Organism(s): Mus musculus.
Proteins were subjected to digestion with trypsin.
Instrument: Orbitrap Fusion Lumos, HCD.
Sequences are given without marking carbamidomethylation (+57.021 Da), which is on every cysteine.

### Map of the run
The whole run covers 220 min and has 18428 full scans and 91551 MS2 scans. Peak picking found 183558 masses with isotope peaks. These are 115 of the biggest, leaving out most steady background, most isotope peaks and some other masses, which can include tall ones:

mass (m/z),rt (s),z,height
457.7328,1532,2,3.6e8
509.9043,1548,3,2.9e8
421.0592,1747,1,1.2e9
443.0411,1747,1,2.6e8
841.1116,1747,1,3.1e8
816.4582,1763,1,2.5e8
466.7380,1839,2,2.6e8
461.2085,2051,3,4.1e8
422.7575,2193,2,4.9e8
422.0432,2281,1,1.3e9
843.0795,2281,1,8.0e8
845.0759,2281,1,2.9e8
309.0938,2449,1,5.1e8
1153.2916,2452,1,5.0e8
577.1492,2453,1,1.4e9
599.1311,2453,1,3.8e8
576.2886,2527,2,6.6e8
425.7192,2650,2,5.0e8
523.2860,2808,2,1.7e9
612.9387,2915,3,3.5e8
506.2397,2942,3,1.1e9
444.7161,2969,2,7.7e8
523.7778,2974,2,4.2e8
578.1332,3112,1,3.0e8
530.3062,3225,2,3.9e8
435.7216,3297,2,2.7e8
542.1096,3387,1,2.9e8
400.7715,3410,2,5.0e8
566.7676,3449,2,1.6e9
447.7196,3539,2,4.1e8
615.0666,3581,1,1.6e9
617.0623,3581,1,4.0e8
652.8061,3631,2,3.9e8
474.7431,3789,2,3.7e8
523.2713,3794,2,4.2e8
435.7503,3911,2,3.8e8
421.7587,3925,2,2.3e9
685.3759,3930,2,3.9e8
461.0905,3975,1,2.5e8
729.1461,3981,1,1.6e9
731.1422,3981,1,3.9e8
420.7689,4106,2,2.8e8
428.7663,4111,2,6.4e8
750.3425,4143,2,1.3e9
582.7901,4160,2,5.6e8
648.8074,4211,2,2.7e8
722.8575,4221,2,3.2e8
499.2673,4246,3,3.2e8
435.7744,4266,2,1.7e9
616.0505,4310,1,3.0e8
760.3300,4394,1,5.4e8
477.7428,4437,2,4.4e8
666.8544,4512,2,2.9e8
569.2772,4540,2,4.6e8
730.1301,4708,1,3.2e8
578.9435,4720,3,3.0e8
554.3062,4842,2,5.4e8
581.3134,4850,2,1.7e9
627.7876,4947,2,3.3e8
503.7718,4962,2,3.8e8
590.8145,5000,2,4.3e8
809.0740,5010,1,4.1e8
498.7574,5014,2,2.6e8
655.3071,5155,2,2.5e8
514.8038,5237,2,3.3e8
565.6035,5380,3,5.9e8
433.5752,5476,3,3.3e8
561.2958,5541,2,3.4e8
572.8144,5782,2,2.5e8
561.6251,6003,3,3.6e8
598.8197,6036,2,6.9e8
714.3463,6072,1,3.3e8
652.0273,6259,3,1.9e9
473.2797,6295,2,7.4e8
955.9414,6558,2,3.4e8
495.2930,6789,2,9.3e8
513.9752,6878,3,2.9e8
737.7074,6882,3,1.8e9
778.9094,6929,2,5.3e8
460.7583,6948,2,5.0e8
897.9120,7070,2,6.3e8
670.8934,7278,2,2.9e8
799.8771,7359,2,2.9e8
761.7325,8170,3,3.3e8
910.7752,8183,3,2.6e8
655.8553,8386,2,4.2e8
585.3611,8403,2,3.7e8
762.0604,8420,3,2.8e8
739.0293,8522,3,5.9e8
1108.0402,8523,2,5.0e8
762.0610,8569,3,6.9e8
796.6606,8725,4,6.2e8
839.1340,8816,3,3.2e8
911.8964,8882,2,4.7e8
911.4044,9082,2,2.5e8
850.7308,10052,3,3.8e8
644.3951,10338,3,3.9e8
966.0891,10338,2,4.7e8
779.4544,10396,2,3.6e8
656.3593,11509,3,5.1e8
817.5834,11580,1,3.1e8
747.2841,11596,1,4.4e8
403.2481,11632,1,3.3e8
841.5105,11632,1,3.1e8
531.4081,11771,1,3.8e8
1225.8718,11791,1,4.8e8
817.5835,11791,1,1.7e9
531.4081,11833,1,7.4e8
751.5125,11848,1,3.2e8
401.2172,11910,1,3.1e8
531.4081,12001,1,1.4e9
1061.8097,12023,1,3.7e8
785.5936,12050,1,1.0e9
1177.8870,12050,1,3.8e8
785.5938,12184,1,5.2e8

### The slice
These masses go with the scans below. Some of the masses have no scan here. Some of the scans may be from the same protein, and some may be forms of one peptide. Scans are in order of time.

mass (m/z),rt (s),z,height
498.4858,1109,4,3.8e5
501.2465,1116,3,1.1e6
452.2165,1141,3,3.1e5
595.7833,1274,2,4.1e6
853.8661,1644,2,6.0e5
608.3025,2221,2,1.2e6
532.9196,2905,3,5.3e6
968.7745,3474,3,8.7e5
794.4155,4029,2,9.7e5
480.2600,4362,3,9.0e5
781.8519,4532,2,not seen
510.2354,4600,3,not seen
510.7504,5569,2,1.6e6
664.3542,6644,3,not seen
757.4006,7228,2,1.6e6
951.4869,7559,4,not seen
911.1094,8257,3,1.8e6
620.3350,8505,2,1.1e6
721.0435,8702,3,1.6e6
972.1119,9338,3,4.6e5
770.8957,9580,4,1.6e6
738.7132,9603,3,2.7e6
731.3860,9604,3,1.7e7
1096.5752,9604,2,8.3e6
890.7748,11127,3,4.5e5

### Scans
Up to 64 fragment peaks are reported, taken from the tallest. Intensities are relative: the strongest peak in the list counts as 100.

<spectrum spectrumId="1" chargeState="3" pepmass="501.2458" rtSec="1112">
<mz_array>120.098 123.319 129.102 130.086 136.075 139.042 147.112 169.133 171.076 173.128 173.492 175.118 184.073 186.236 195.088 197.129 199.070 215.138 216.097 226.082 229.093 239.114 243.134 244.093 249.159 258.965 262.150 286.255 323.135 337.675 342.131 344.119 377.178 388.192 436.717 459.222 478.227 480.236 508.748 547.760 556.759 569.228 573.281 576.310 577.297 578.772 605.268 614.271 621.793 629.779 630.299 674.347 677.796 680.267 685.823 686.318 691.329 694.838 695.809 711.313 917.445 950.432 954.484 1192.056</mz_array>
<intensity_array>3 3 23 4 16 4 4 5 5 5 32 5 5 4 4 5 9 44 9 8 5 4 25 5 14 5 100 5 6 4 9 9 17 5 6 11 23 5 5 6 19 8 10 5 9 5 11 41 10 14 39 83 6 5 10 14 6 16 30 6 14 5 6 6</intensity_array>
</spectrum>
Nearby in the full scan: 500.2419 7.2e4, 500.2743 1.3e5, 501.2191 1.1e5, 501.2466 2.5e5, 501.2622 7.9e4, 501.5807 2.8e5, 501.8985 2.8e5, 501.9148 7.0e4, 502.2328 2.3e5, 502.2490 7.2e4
Putative IDs: not identified

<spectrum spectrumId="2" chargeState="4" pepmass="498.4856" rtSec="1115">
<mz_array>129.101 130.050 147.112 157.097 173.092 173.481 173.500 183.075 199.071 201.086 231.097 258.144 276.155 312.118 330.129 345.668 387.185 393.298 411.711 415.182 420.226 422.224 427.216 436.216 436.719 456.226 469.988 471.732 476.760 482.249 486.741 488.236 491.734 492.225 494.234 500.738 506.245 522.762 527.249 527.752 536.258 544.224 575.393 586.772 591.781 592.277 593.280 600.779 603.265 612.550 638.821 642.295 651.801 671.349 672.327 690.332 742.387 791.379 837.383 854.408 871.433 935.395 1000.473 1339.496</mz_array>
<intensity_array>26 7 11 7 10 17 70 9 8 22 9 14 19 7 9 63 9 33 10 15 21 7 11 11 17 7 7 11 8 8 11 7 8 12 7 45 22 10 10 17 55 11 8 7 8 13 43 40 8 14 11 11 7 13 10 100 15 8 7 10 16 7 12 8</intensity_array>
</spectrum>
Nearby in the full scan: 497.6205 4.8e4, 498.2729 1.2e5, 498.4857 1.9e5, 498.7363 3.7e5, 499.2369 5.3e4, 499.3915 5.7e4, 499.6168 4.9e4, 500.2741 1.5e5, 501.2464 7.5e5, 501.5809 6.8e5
Putative IDs:
1. KREQEAEEAETPSTEEK | high
From: m7GpppX diphosphatase (Dcps, Q9DAR7)
Explained peaks: y1 147.11 | y2 276.16 | y4 506.25 | y5 593.28 | y6 690.33 | y6^2 345.67 | y7 791.38 | b5 671.35 | b6 742.39 | b7 871.43 | b7^2 436.22 | b8 1000.47 | b8^2 500.74 | b9^2 536.26 | b10^2 600.78 | y1-H2O 129.10 | y2-H2O 258.14 | y3-H2O 387.19 | y4-H2O 488.24 | y6-H2O 672.33 | b7-NH3 854.41 | b7-H2O^2 427.22 | b8-H2O^2 491.73 | b8-NH3^2 492.23 | b9-H2O^2 527.25 | b9-NH3^2 527.75 | b10-H2O^2 591.78 | b11-H2O^2 642.30 | precursor-NH3^4 494.23 | internal EA-CO 173.09 | internal EA-H2O 183.08 | internal EA 201.09 | internal ET 231.10 | internal EAE-H2O 312.12 | internal EAE 330.13 | internal ETPS 415.18 | internal PSTEE 544.22

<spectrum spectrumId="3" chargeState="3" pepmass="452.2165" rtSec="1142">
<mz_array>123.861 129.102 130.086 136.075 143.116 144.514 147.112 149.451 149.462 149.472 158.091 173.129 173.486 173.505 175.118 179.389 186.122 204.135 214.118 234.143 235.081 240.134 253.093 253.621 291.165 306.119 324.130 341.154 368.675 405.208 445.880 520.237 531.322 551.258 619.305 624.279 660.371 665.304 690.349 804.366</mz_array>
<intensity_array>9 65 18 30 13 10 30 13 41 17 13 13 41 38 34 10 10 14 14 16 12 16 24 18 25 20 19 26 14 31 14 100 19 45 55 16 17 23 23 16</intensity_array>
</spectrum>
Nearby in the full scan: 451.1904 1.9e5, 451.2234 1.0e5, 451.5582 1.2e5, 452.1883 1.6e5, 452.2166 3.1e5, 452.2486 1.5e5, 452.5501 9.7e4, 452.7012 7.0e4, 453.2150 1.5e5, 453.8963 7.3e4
Putative IDs:
1. HDAQVNAVDNSGK | high
From: Serine/threonine-protein phosphatase 6 regulatory ankyrin repeat subunit B (Ankrd44, B2RXR6)
Explained peaks: y1 147.11 | y2 204.14 | y3 291.17 | y4 405.21 | y5 520.24 | y6 619.31 | y7 690.35 | b2 253.09 | b3 324.13 | b5 551.26 | b6 665.30 | b7^2 368.68 | y1-H2O 129.10 | y1-NH3 130.09 | y2-H2O 186.12 | b2-H2O 235.08 | b3-H2O 306.12 | internal VN 214.12

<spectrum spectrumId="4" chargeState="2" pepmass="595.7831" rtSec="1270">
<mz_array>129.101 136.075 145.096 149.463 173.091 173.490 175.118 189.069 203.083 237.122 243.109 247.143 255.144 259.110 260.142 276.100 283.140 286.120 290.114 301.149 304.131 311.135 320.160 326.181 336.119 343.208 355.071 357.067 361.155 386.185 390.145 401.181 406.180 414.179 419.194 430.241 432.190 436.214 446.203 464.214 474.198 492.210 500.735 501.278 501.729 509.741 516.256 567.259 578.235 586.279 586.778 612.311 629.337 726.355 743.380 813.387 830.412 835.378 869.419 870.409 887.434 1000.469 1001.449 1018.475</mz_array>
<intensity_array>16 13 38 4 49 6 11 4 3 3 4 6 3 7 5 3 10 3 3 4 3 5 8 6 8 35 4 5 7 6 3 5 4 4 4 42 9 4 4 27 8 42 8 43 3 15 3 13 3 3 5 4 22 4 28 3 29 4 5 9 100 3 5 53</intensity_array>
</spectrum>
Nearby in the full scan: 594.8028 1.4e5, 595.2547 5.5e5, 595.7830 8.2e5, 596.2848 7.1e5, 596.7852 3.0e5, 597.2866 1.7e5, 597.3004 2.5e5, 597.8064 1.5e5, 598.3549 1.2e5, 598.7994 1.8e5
Putative IDs:
1. TAMGSNQASPAR | high
From: Protein Niban 1 (Niban1, Q3UW53)
Explained peaks: y1 175.12 | y3 343.21 | y4 430.24 | y5 501.28 | y6 629.34 | y7 743.38 | y8 830.41 | y9 887.43 | y10 1018.48 | y10^2 509.74 | b2 173.09 | b3 304.13 | b4 361.16 | y3-NH3 326.18 | y6-NH3 612.31 | y7-NH3 726.36 | y8-NH3 813.39 | y9-H2O 869.42 | y9-NH3 870.41 | y10-H2O 1000.47 | y10-NH3 1001.45 | y10-H2O^2 500.74 | b3-H2O 286.12 | a2 145.10 | precursor-H2O^2 586.78 | internal MG 189.07 | internal AM 203.08 | internal NQ 243.11 | internal MGS 276.10 | internal MGSN 390.15 | internal SNQA 401.18

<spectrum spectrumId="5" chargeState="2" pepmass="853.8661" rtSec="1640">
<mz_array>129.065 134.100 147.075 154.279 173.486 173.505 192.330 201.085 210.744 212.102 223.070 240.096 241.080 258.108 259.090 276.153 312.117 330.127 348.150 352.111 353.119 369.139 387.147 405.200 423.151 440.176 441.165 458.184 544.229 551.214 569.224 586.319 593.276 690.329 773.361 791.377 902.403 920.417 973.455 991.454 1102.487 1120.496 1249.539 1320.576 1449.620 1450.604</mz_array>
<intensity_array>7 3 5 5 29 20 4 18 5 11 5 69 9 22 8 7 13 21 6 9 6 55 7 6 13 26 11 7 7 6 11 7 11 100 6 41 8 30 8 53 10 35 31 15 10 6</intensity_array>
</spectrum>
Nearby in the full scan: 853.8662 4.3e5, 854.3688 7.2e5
Against scan 2, this peptide measures about 284.20 Da lighter. Recurring here: scan 2's y2, y5, y6 and y7. Shifted by that mass: that scan's b5 to 387.15 (b3 here), b6 to 458.18 (b4 here).
Putative IDs:
1. EQEAEEAETPSTEEK | high
From: m7GpppX diphosphatase (Dcps, Q9DAR7)
Explained peaks: y2 276.15 | y3 405.20 | y5 593.28 | y6 690.33 | y7 791.38 | y8 920.42 | y9 991.45 | y10 1120.50 | y11 1249.54 | y12 1320.58 | y13 1449.62 | b2 258.11 | b3 387.15 | b4 458.18 | y7-H2O 773.36 | y8-H2O 902.40 | y10-H2O 1102.49 | b2-H2O 240.10 | b2-NH3 241.08 | b3-H2O 369.14 | b4-H2O 440.18 | b4-NH3 441.17 | internal EA 201.09 | internal EE 259.09 | internal EAE-H2O 312.12 | internal EAE 330.13

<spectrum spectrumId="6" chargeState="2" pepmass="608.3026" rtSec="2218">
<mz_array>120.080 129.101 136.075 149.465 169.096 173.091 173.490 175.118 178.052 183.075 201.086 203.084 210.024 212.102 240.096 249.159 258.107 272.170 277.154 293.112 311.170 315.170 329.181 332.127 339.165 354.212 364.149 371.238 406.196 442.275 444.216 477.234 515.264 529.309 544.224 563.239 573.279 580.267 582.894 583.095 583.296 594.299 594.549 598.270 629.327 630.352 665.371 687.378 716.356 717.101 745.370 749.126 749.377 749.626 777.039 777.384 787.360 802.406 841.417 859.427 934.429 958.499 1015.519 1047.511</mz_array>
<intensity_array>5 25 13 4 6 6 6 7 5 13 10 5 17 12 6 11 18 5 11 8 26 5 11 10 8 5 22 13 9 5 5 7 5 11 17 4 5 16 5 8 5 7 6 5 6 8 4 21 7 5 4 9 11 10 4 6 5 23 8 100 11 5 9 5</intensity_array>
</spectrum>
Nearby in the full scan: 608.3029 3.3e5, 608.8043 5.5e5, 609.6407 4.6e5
Putative IDs:
1. EAGVGN[Deamidated]GTSAPVR | high
From: m7GpppX diphosphatase (Dcps, Q9DAR7)
Explained peaks: y1 175.12 | y3 371.24 | y4 442.28 | y5 529.31 | y6 630.35 | y7 687.38 | y8 802.41 | y9 859.43 | y10 958.50 | y11 1015.52 | b2 201.09 | b3 258.11 | y3-NH3 354.21 | y9-H2O 841.42 | b2-H2O 183.08 | b3-H2O 240.10 | b4-H2O 339.17 | a2 173.09 | internal AP 169.10

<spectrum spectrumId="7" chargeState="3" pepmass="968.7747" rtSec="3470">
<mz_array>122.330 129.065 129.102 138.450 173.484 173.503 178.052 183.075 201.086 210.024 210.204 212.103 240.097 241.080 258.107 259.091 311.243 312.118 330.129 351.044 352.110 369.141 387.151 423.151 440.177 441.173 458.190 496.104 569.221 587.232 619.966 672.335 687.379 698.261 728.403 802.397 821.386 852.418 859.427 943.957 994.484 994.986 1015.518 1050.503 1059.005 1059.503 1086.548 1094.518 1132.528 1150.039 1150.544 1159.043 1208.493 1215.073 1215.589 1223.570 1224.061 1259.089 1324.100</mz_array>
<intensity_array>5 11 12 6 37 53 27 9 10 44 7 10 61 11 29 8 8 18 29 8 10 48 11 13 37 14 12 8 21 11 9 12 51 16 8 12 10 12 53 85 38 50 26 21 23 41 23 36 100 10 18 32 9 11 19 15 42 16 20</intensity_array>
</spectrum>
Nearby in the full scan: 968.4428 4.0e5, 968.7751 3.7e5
Putative IDs:
1. EQEAEEAETPSTEEKEAGVGN[Deamidated]GTSAPVR with an M+1 precursor | fairly high
From: m7GpppX diphosphatase (Dcps, Q9DAR7)
Explained peaks: y7 687.38 | y8 802.40 | y9 859.43 | y11 1015.52 | y12 1086.55 | y13 1215.59 | y19^2 943.96 | y20^2 994.48 | y21^2 1059.01 | y22^2 1094.52 | y23^2 1159.04 | y24^2 1223.57 | y25^2 1259.09 | b2 258.11 | b3 387.15 | b4 458.19 | b5 587.23 | y21-NH3^2 1050.50 | y23-H2O^2 1150.04 | y23-NH3^2 1150.54 | b2-H2O 240.10 | b2-NH3 241.08 | b3-H2O 369.14 | b4-H2O 440.18 | b5-H2O 569.22 | b6-H2O 698.26 | internal AG 129.07 | internal EA-H2O 183.08 | internal EA 201.09 | internal EE 259.09 | internal EAE-H2O 312.12 | internal EAE 330.13 | y20^2 M+1 994.99 | y21^2 M+1 1059.50

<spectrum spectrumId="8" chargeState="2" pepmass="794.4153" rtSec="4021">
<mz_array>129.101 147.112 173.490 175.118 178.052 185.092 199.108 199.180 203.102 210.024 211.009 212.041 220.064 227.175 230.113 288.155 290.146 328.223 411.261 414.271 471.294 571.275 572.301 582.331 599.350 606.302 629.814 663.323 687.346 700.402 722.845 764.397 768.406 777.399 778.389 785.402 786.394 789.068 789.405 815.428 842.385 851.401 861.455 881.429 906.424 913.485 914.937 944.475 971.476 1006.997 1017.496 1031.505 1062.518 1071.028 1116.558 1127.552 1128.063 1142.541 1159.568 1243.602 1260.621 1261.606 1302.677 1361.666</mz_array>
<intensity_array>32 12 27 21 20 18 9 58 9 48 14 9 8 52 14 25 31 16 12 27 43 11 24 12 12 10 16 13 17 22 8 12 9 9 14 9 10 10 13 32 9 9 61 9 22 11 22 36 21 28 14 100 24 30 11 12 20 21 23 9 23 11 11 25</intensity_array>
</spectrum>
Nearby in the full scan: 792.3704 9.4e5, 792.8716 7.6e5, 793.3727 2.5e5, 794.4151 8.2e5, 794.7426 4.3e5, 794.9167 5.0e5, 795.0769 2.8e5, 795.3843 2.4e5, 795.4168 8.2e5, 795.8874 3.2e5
Putative IDs:
1. LLTTQSEDTQGPGLK | high
From: Pro-interleukin-16 (Il16, O54824)
Explained peaks: y1 147.11 | y4 414.27 | y5 471.29 | y6 599.35 | y7 700.40 | y8 815.43 | y9 944.48 | y10 1031.51 | y11 1159.57 | y12 1260.62 | y13 1361.67 | b2 227.18 | b3 328.22 | y1-H2O 129.10 | y6-NH3 582.33 | y11-NH3 1142.54 | y11-H2O^2 571.28 | y12-NH3 1243.60 | b4-H2O 411.26 | b9-H2O 971.48 | a2 199.18 | precursor-H2O^2 785.40 | internal TT-H2O 185.09 | internal TT 203.10 | internal TQ 230.11

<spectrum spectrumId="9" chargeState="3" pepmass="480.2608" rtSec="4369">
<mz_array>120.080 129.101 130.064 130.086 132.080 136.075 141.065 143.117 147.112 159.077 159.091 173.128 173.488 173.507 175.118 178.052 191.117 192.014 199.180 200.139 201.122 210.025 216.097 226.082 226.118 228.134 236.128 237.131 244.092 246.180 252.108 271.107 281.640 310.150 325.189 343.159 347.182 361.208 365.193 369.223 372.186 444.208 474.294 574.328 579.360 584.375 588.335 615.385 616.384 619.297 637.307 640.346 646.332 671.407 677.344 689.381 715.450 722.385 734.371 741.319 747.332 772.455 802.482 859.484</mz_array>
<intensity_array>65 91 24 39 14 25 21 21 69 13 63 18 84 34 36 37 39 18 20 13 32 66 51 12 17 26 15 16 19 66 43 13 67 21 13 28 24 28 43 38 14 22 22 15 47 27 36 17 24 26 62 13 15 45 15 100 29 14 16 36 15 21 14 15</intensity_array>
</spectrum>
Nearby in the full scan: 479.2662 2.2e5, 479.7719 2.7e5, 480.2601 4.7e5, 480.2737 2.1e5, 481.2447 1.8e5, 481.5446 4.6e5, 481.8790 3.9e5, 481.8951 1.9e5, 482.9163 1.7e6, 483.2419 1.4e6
Putative IDs:
1. HNINTGLTNIDVK | high
From: Choline/ethanolamine transporter FLVCR1 (Flvcr1, B2RXV4)
Explained peaks: y1 147.11 | y2 246.18 | y3 361.21 | y4 474.29 | y5 588.34 | y6 689.38 | y8 859.48 | b2 252.11 | b3 365.19 | b6 637.31 | y1-H2O 129.10 | y1-NH3 130.09 | b3-H2O 347.18 | b5-H2O^2 281.64 | b6-H2O 619.30 | b6-H2O^2 310.15 | internal NID 343.16 | internal TNID 444.21

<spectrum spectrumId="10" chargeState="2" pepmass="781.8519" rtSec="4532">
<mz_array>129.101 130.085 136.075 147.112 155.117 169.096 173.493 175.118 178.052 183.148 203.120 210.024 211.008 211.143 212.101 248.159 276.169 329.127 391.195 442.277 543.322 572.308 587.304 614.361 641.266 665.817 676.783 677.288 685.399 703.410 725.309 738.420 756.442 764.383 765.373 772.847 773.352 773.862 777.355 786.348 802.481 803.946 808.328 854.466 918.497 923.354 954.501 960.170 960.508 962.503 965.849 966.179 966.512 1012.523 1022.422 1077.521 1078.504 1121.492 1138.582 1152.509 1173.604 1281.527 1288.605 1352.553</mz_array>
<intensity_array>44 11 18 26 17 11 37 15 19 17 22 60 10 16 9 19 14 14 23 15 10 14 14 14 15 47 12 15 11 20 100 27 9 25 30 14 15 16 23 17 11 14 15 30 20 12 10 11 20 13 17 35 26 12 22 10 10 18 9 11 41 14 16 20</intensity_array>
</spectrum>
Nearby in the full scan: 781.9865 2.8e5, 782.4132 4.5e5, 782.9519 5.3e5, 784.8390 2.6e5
Putative IDs:
1. LPACVVDCGTGYTK with a sodium ion in place of a proton (+21.982 Da) (unlocalised) | fairly high
From: Actin-related protein 3 (Actr3, Q99JY9)
Explained peaks: y1 147.11 | y2 248.16 | y7 786.35 | y8 923.35 | y9 1022.42 | y10 1121.49 | y11 1281.53 | y11^2 641.27 | y12 1352.55 | y12^2 676.78 | y13^2 725.31 | b2 211.14 | b7 777.36 | y1-H2O 129.10 | y1-NH3 130.09 | a2 183.15 | precursor-H2O^2 772.85 | precursor-NH3^2 773.35 | internal PAC 329.13 | imm(Y) 136.08 | y12^2 M+1 677.29

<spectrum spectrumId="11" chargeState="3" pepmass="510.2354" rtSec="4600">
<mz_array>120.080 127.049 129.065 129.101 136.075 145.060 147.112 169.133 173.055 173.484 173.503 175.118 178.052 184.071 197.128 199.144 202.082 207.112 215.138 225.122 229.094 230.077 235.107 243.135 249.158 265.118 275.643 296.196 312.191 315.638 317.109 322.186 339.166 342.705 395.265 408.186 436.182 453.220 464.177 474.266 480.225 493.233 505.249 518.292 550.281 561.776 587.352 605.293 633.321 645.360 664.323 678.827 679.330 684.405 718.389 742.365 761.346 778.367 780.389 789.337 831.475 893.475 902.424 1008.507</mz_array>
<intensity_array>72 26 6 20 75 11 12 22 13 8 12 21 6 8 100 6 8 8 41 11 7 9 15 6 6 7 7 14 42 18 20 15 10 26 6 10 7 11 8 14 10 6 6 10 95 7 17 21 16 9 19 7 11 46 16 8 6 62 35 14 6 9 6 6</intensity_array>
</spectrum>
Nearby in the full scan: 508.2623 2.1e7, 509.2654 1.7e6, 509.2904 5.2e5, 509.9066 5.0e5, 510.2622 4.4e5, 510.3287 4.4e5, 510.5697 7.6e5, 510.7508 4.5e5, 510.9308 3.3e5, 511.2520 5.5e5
Putative IDs:
1. GDFSNDIFDNKEK | high
From: Interferon-induced, double-stranded RNA-activated protein kinase (Eif2ak2, Q03963)
Explained peaks: y1 147.11 | y4 518.29 | y5 633.32 | y6 780.39 | y7 893.48 | y8 1008.51 | y9^2 561.78 | y10^2 605.29 | y11^2 678.83 | b2 173.06 | y1-H2O 129.10 | a2 145.06 | imm(F) 120.08 | y11^2 M+1 679.33

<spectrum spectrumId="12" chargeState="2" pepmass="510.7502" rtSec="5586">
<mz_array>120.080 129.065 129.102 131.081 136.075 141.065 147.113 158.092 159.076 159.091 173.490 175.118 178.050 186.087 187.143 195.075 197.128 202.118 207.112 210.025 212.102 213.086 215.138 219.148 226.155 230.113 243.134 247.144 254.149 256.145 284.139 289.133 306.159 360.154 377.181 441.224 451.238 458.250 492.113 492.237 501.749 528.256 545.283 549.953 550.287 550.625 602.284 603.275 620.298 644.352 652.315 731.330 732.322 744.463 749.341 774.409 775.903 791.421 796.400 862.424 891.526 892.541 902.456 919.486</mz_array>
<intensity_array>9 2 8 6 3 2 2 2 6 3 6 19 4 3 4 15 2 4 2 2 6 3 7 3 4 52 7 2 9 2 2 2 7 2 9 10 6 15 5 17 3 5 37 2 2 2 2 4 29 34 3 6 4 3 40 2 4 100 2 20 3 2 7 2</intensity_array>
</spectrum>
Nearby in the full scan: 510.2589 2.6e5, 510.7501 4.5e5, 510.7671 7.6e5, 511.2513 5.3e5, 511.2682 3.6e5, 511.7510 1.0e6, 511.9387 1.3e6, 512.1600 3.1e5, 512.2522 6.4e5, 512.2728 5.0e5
Putative IDs:
1. GTLEQWMR | high
From: Interferon-induced, double-stranded RNA-activated protein kinase (Eif2ak2, Q03963)
Explained peaks: y1 175.12 | y2 306.16 | y3 492.24 | y4 620.30 | y5 749.34 | y6 862.42 | b2 159.08 | y1-NH3 158.09 | y2-NH3 289.13 | y4-H2O 602.28 | y4-NH3 603.28 | y5-H2O 731.33 | y5-NH3 732.32 | b2-H2O 141.07 | b3-H2O 254.15 | a2 131.08 | precursor-H2O^2 501.75 | imm(W) 159.09
Likely also present: TQFVSPWR, charge 2, m/z 510.77; its peaks: b2 230.11 | b3 377.18 | y3 458.25 | y4 545.28 | y5 644.35 | y6 791.42

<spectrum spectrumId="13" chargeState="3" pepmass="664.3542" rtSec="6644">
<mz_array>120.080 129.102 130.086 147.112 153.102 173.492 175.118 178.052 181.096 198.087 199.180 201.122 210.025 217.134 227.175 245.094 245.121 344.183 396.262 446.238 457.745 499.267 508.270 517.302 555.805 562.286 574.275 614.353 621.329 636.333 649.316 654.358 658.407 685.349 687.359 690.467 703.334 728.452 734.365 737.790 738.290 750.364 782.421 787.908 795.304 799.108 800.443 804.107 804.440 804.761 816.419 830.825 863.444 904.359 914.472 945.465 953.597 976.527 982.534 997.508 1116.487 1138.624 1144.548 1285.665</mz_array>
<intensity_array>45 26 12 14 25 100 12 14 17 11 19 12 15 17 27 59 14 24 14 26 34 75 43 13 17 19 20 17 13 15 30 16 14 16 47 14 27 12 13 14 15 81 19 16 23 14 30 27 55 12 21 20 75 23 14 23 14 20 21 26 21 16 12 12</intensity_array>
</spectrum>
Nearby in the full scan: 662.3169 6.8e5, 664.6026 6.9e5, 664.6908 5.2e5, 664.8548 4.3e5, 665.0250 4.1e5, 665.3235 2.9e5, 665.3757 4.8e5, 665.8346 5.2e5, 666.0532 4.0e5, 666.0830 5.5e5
Putative IDs:
1. HGHELLINTLITSGADTAK | high
From: Serine/threonine-protein phosphatase 6 regulatory ankyrin repeat subunit B (Ankrd44, B2RXR6)
Explained peaks: y1 147.11 | y6 562.29 | y7 649.32 | y8 750.36 | y9 863.44 | y10 976.53 | b5 574.28 | b6 687.36 | b6^2 344.18 | b7 800.44 | b8^2 457.75 | b9^2 508.27 | y1-H2O 129.10 | y1-NH3 130.09 | y2-NH3 201.12 | b9-H2O^2 499.27 | b10-H2O^2 555.81
Likely also present: LRPIPITASVEIQEPSSR, charge 3, m/z 665.04; its peaks: y1 175.12 | y4 446.24 | b6 690.47 | y6 703.33 | y7 816.42 | y8 945.47

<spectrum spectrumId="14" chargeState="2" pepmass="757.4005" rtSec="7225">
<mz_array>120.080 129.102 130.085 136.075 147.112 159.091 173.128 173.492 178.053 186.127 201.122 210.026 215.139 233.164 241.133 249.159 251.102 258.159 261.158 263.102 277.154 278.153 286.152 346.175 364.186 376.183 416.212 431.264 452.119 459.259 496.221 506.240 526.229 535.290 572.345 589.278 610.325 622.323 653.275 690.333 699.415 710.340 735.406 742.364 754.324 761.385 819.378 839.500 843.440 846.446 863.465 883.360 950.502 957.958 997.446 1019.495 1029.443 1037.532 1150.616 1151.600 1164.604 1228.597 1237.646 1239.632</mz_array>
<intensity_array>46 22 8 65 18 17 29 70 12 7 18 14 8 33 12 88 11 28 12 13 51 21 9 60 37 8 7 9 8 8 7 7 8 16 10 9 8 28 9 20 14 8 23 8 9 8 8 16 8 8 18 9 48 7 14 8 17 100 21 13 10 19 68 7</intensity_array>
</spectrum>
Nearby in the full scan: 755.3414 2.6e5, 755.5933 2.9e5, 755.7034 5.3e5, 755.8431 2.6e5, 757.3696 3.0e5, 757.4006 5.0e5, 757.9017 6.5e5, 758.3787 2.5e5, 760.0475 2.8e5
Putative IDs:
1. LYSISSQLSSAVMK | high
From: Pro-interleukin-16 (Il16, O54824)
Explained peaks: y1 147.11 | y2 278.15 | y5 535.29 | y6 622.32 | y7 735.41 | y8 863.47 | y9 950.50 | y10 1037.53 | y11 1150.62 | y12 1237.65 | b2 277.15 | b3 364.19 | y1-H2O 129.10 | y1-NH3 130.09 | y8-NH3 846.45 | y12-H2O^2 610.33 | b3-H2O 346.18 | b4-H2O 459.26 | b7-H2O 761.39 | a2 249.16 | internal SI-CO 173.13 | internal SI 201.12 | internal YS 251.10 | internal ISSQ 416.21 | imm(Y) 136.08

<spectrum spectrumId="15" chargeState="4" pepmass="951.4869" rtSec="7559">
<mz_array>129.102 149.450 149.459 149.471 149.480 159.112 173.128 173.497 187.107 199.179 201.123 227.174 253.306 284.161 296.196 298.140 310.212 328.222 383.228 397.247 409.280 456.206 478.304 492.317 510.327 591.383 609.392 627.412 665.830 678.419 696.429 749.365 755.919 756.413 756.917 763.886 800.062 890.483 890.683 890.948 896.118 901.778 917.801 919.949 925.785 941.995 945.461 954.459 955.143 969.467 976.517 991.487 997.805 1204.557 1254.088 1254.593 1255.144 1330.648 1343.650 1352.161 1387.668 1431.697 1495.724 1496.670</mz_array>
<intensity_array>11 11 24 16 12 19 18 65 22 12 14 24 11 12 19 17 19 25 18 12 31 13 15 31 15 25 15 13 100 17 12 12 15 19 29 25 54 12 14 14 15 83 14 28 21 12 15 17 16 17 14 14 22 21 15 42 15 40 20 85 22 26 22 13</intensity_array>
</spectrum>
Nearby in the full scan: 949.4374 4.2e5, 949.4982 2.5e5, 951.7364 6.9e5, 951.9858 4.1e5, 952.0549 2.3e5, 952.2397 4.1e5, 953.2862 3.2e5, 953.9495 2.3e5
Putative IDs:
1. LLTVTVSVESAPVVENDIHN[Deamidated]GTPVPQENIKEEESK | medium
2. LLTVTVSVESAPVVEN[Deamidated]DIHNGTPVPQENIKEEESK | very low
Same sequence; the site is what is uncertain.
From: Protein Niban 1 (Niban1, Q3UW53)
Explained peaks for the first candidate: y6 749.37 | y11 1330.65 | y11^2 665.83 | y13^2 763.89 | y21^2 1204.56 | y22^2 1254.09 | y24^2 1352.16 | y24^3 901.78 | y25^2 1387.67 | y26^3 954.46 | y27^2 1495.72 | b2 227.17 | b3 328.22 | b6 627.41 | y1-H2O 129.10 | y24-NH3^2 1343.65 | b3-H2O 310.21 | b4-H2O 409.28 | b5-H2O 510.33 | b6-H2O 609.39 | b7-H2O 696.43 | a2 199.18 | internal VS-CO 159.11 | internal TV-CO 173.13 | internal VS 187.11 | internal TV 201.12 | internal PVV 296.20 | y22^2 M+1 1254.59

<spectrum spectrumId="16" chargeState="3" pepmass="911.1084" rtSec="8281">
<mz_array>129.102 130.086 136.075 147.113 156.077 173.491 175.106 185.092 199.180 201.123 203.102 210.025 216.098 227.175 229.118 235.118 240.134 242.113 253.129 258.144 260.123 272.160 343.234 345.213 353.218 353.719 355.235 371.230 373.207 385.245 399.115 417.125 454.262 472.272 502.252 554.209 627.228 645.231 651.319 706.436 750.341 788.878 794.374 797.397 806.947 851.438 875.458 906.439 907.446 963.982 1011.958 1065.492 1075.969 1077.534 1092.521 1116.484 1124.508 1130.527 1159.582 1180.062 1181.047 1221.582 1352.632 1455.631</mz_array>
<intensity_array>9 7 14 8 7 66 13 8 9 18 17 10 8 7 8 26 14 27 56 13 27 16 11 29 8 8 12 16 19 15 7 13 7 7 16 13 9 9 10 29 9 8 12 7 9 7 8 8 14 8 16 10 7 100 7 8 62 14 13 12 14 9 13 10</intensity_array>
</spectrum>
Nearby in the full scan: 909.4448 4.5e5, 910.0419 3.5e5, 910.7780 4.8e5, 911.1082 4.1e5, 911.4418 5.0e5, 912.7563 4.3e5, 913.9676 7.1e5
Putative IDs:
1. VSAILPGAPDNELPSNEVFQEPEEK with a sodium ion in place of a proton (+21.982 Da) (unlocalised) | low
From: Protein Niban 1 (Niban1, Q3UW53), if the peptide is right
Explained peaks: y1 147.11 | y3^2 203.10 | y4 502.25 | y17^2 1011.96 | y19^2 1075.97 | y20^2 1124.51 | y21^2 1181.05 | b3 258.14 | b4 371.23 | y1-H2O 129.10 | y1-NH3 130.09 | b3-H2O 240.13 | b4-H2O 353.22 | a4 343.23

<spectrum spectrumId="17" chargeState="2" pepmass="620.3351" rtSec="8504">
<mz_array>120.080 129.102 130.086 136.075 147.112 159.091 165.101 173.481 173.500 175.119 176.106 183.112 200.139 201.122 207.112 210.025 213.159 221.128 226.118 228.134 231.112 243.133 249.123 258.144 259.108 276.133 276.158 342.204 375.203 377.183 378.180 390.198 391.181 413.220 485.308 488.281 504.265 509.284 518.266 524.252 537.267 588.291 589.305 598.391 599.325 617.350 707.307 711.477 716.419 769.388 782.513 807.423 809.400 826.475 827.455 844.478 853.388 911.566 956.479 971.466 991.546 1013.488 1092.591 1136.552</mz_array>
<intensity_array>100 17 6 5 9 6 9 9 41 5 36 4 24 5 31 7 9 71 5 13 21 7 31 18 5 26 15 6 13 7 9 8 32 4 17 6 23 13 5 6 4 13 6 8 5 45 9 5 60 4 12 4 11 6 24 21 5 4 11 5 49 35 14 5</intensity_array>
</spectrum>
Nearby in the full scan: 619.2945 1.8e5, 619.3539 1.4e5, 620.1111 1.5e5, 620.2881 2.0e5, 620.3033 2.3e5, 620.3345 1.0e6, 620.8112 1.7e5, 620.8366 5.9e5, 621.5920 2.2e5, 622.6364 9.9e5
Putative IDs:
1. FTFQVLIDEK | high
From: Interferon-induced, double-stranded RNA-activated protein kinase (Eif2ak2, Q03963)
Explained peaks: y1 147.11 | y2 276.16 | y3 391.18 | y4 504.27 | y5 617.35 | y6 716.42 | y7 844.48 | y8 991.55 | y9 1092.59 | b2 249.12 | b4 524.25 | y1-H2O 129.10 | y1-NH3 130.09 | y2-H2O 258.14 | y7-H2O 826.48 | y7-NH3 827.46 | b2-H2O 231.11 | b3-H2O 378.18 | a2 221.13 | internal QV-CO 200.14 | internal VL 213.16 | internal QV 228.13 | internal FQ 276.13 | internal LID 342.20 | internal FQV 375.20 | internal TFQ 377.18 | imm(F) 120.08
Likely also present: ESLEAILPQLK, charge 2, m/z 620.86; its peaks: y4 485.31 | y5 598.39 | y6 711.48 | y7 782.51

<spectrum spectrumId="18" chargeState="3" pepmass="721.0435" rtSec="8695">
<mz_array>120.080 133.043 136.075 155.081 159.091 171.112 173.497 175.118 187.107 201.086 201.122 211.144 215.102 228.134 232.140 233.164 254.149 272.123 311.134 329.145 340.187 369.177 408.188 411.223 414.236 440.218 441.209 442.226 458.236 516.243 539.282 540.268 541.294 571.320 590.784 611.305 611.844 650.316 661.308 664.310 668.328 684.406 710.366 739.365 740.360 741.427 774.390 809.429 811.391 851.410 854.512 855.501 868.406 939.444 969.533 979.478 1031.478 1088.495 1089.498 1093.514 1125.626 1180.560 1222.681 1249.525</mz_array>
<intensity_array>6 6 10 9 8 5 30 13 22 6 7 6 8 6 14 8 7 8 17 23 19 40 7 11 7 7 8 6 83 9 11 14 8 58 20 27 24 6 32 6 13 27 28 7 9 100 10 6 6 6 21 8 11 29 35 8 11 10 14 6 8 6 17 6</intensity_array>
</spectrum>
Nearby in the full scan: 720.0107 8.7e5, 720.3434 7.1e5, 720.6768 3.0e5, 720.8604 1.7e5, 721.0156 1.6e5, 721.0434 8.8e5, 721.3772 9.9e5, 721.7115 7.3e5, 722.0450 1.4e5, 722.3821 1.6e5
Putative IDs:
1. EAQPLEAEAPGVDLGILPEGR | high
From: Protein Niban 1 (Niban1, Q3UW53)
Explained peaks: y1 175.12 | y2 232.14 | y4 458.24 | y5 571.32 | y6 684.41 | y7 741.43 | y8 854.51 | y9 969.53 | y11 1125.63 | y12 1222.68 | y12^2 611.84 | b2 201.09 | b3 329.15 | b5 539.28 | b6 668.33 | b7 739.37 | b8 868.41 | b9 939.44 | b11 1093.51 | y4-NH3 441.21 | b3-H2O 311.13 | b4-H2O 408.19 | b6-H2O 650.32 | internal PG 155.08 | internal LG 171.11 | internal PL 211.14 | internal PGV 254.15 | internal PLE 340.19 | internal AEAP 369.18 | internal PLEA 411.22 | internal PLEAE 540.27 | internal PLEAEA 611.31
Likely also present: DVGGIVLANACGPCIGQWDR, charge 3, m/z 720.01; its peaks: b2 215.10 | b3 272.12 | y5 661.31 | y6 774.39 | y8 1031.48 | y9 1088.50

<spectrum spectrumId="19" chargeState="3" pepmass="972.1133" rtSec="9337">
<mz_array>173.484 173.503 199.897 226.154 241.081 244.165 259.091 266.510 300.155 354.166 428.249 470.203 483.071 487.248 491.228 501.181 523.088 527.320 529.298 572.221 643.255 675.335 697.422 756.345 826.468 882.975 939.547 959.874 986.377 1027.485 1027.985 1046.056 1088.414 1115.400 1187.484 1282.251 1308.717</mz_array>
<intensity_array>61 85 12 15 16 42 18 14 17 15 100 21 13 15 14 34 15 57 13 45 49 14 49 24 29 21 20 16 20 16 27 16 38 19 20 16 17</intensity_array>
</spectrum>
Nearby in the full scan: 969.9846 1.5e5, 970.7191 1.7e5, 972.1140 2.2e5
Putative IDs:
1. ADQSISEEPGWEEEEEELEGIVPSPK with an M+1 precursor | fairly high
From: BSD domain-containing protein 1 (Bsdc1, Q80Y55)
Explained peaks: y2 244.17 | y4 428.25 | y5 527.32 | y7 697.42 | y8 826.47 | y9 939.55 | y18^2 1027.49 | y2-H2O 226.15 | internal LEG 300.16 | internal EPGW 470.20 | y18^2 M+1 1027.99

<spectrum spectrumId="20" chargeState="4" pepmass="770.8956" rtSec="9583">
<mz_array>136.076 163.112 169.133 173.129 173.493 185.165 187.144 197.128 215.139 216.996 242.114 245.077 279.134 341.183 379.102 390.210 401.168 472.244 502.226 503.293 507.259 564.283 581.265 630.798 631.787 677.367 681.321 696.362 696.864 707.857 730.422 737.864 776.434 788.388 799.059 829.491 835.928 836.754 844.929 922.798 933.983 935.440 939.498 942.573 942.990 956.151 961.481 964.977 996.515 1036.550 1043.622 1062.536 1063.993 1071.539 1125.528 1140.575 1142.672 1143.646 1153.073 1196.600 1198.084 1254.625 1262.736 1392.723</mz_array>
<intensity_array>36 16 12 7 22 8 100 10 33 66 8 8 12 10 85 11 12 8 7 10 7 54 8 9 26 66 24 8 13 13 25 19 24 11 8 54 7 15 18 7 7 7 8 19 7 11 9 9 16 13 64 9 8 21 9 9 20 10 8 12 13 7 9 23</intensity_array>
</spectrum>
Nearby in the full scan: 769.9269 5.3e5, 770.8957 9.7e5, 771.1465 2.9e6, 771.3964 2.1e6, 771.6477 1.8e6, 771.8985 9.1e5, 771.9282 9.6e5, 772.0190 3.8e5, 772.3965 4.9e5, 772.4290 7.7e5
Putative IDs:
1. TLTGTVIDSGDGVTHVIPVAEGYVIGSCIK and a sodium ion in place of a proton (+21.982 Da), position not fixed by the fragments | low
From: Actin-related protein 3 (Actr3, Q99JY9), if the peptide is right
Explained peaks: y4 507.26 | y5 564.28 | y6 677.37 | y7 776.43 | y8 939.50 | y9 996.52 | y11 1196.60 | y13 1392.72 | y13^2 696.86 | y22^2 1140.58 | y23^2 1198.08 | y23^3 799.06 | y24^2 1254.63 | y24^3 836.75 | y28^3 956.15 | b2 215.14 | b16^2 788.39 | b17^2 844.93 | b19^2 942.99 | b22^2 1071.54 | b23^2 1153.07 | b2-H2O 197.13 | b17-H2O^2 835.93 | b19-H2O^2 933.98 | b22-H2O^2 1062.54 | a2 187.14 | imm(Y) 136.08

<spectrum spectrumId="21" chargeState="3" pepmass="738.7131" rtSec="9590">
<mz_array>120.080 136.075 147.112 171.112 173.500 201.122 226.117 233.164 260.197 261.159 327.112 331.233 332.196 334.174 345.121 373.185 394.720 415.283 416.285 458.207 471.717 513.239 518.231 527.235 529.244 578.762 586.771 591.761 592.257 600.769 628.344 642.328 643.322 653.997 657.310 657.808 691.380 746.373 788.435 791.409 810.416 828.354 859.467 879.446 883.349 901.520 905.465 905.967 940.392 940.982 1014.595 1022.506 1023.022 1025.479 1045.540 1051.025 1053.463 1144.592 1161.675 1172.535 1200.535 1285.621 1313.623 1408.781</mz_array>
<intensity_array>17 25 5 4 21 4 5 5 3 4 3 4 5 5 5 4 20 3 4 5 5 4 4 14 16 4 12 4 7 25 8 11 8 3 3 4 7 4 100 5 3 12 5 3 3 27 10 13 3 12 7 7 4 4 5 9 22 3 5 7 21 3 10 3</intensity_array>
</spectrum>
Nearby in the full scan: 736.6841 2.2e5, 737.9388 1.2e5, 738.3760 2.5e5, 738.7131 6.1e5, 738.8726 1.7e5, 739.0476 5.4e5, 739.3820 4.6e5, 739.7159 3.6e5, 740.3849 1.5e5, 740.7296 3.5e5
Putative IDs:
1. LGYAGNTEPQFIIPSCIAIK with a sodium ion in place of a proton (+21.982 Da); the site is not settled | fairly high
From: Actin-related protein 3 (Actr3, Q99JY9)
Explained peaks: y1 147.11 | y2 260.20 | y3 331.23 | y6 691.38 | y7 788.44 | y7^2 394.72 | y8 901.52 | y9 1014.60 | y10 1161.68 | y16^2 905.47 | y17^2 940.98 | y18^2 1022.51 | y19^2 1051.03 | b2 171.11 | b3 334.17 | b8 828.35 | b10 1053.46 | b11 1200.54 | b12 1313.62 | a11 1172.54 | a12 1285.62 | internal PQ 226.12 | internal FI-CO 233.16 | internal FI 261.16 | internal PSC-H2O 327.11 | internal PSC 345.12 | internal PQF 373.19 | internal IPSC 458.21 | internal PSCIA 529.24 | internal PSCIAI 642.33 | imm(F) 120.08 | imm(Y) 136.08 | y16^2 M+1 905.97

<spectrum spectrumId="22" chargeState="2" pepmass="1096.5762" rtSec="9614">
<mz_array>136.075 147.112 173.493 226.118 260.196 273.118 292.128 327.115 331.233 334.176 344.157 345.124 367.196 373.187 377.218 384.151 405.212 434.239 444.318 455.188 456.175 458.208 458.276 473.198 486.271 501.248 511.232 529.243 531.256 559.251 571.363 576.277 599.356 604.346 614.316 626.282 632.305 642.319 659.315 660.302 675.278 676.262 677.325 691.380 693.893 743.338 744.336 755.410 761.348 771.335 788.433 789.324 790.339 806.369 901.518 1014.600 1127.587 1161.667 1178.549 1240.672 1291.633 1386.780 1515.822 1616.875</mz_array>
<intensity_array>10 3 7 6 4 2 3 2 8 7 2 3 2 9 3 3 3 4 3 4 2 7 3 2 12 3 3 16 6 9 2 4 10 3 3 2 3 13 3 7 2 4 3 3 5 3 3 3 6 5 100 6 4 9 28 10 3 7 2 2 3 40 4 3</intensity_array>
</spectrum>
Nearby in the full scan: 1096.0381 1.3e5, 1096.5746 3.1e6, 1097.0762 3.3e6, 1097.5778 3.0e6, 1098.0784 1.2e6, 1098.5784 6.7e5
Against scan 21, the neutral mass is about 21.98 Da lighter. The peaks in common include that scan's y1, y2, y3, y6, y7, y8, y9 and y10. Shifted by that mass: scan 21's b8 to 806.37, b11 to 1178.55, b12 to 1291.63.
Putative IDs:
1. LGYAGNTEPQFIIPSCIAIK | high
From: Actin-related protein 3 (Actr3, Q99JY9)
Explained peaks: y1 147.11 | y2 260.20 | y3 331.23 | y4 444.32 | y5 604.35 | y6 691.38 | y7 788.43 | y8 901.52 | y9 1014.60 | y10 1161.67 | y12 1386.78 | y12^2 693.89 | y13 1515.82 | y14 1616.88 | b3 334.18 | b4 405.21 | b6 576.28 | b7 677.33 | b8 806.37 | b11 1178.55 | b12 1291.63 | b6-NH3 559.25 | b7-H2O 659.32 | b7-NH3 660.30 | a4 377.22 | internal PQ 226.12 | internal GNT 273.12 | internal GYA 292.13 | internal AGNT 344.16 | internal PSC 345.12 | internal PQF 373.19 | internal IPSC 458.21 | internal PQFI 486.27 | internal PSCIA 529.24 | internal PQFII 599.36 | imm(Y) 136.08

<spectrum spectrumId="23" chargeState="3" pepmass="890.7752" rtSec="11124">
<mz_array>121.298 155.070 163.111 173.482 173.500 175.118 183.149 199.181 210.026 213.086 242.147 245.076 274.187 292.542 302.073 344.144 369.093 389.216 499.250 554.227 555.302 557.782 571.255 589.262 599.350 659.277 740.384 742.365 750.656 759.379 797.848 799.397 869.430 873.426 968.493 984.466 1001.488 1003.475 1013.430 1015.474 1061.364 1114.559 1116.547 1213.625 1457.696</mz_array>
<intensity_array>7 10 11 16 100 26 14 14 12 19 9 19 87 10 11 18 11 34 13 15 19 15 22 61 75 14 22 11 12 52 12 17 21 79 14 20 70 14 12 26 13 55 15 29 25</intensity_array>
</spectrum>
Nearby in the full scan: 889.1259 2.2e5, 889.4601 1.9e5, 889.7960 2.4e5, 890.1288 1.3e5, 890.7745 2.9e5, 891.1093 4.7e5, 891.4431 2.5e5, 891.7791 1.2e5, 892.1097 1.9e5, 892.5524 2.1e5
Putative IDs:
1. PDFTQPISEVVDEVIQNCPIDVR | high
From: Actin-related protein 3 (Actr3, Q99JY9)
Explained peaks: y1 175.12 | y2 274.19 | y3 389.22 | y5 599.35 | y6 759.38 | y7 873.43 | y8 1001.49 | y9^2 557.78 | b2 213.09 | b5 589.26 | b7 799.40 | b9 1015.47 | b10 1114.56 | b11 1213.63 | b13 1457.70 | y6-NH3 742.37 | y8-NH3 984.47 | b5-H2O 571.26 | internal DE 245.08 | internal VDE 344.14

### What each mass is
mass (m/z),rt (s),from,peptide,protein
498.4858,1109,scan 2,KREQEAEEAETPSTEEK,Dcps
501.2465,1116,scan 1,unknown,-
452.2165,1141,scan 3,HDAQVNAVDNSGK,Ankrd44
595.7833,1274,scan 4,TAMGSNQASPAR,Niban1
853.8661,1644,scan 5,EQEAEEAETPSTEEK,Dcps
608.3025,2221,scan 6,EAGVGN[Deamidated]GTSAPVR,Dcps
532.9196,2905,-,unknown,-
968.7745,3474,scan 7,EQEAEEAETPSTEEKEAGVGN[Deamidated]GTSAPVR with an M+1 precursor,Dcps
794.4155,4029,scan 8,LLTTQSEDTQGPGLK,Il16
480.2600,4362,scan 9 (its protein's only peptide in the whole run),HNINTGLTNIDVK,Flvcr1 (rests on one peptide)
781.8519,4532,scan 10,LPACVVDCGTGYTK with a sodium ion in place of a proton (+21.982 Da); the site is not settled,Actr3
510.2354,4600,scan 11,GDFSNDIFDNKEK,Eif2ak2
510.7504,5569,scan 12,GTLEQWMR,Eif2ak2
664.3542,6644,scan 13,HGHELLINTLITSGADTAK,Ankrd44
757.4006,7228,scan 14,LYSISSQLSSAVMK,Il16
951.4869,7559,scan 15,LLTVTVSVESAPVVENDIHN[Deamidated]GTPVPQENIKEEESK (site uncertain),Niban1
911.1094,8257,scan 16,"VSAILPGAPDNELPSNEVFQEPEEK, carrying a sodium ion in place of a proton (+21.982 Da) at an undetermined site (only a guess)","Niban1, if the peptide is right"
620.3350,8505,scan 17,FTFQVLIDEK,Eif2ak2
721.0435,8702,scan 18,EAQPLEAEAPGVDLGILPEGR,Niban1
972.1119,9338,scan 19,ADQSISEEPGWEEEEEELEGIVPSPK with an M+1 precursor,Bsdc1
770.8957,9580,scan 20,TLTGTVIDSGDGVTHVIPVAEGYVIGSCIK + a sodium ion in place of a proton (+21.982 Da) (site open) (only a guess),"Actr3, if the peptide is right"
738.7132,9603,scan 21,"LGYAGNTEPQFIIPSCIAIK, carrying a sodium ion in place of a proton (+21.982 Da) at an undetermined site",Actr3
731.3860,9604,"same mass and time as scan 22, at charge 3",LGYAGNTEPQFIIPSCIAIK,Actr3
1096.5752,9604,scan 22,LGYAGNTEPQFIIPSCIAIK,Actr3
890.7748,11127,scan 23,PDFTQPISEVVDEVIQNCPIDVR,Actr3

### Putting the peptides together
- Scans 2, 5, 6 and 7: 4 peptides of m7GpppX diphosphatase (Dcps, Q9DAR7). These scans cover residues 11-40 of its 338 residues.
- Scans 3 and 13: 2 peptides of Serine/threonine-protein phosphatase 6 regulatory ankyrin repeat subunit B (Ankrd44, B2RXR6). These scans cover residues 349-367 and 861-873 of its 993 residues.
- Scans 4, 15 and 18: 3 peptides of Protein Niban 1 (Niban1, Q3UW53). These scans cover residues 587-598, 706-740 and 765-785 of its 926 residues. Scan 16 may belong here too.
- Scans 8 and 14: 2 peptides of Pro-interleukin-16 (Il16, O54824). These scans cover residues 937-951 and 980-993 of its 1322 residues.
- Scans 10, 21, 22 and 23: 3 peptides of Actin-related protein 3 (Actr3, Q99JY9). These scans cover residues 5-38 and 290-312 of its 418 residues. Scan 20 may belong here too.
- Scans 11, 12 and 17: 3 peptides of Interferon-induced, double-stranded RNA-activated protein kinase (Eif2ak2, Q03963). These scans cover residues 40-49, 334-341 and 464-476 of its 515 residues.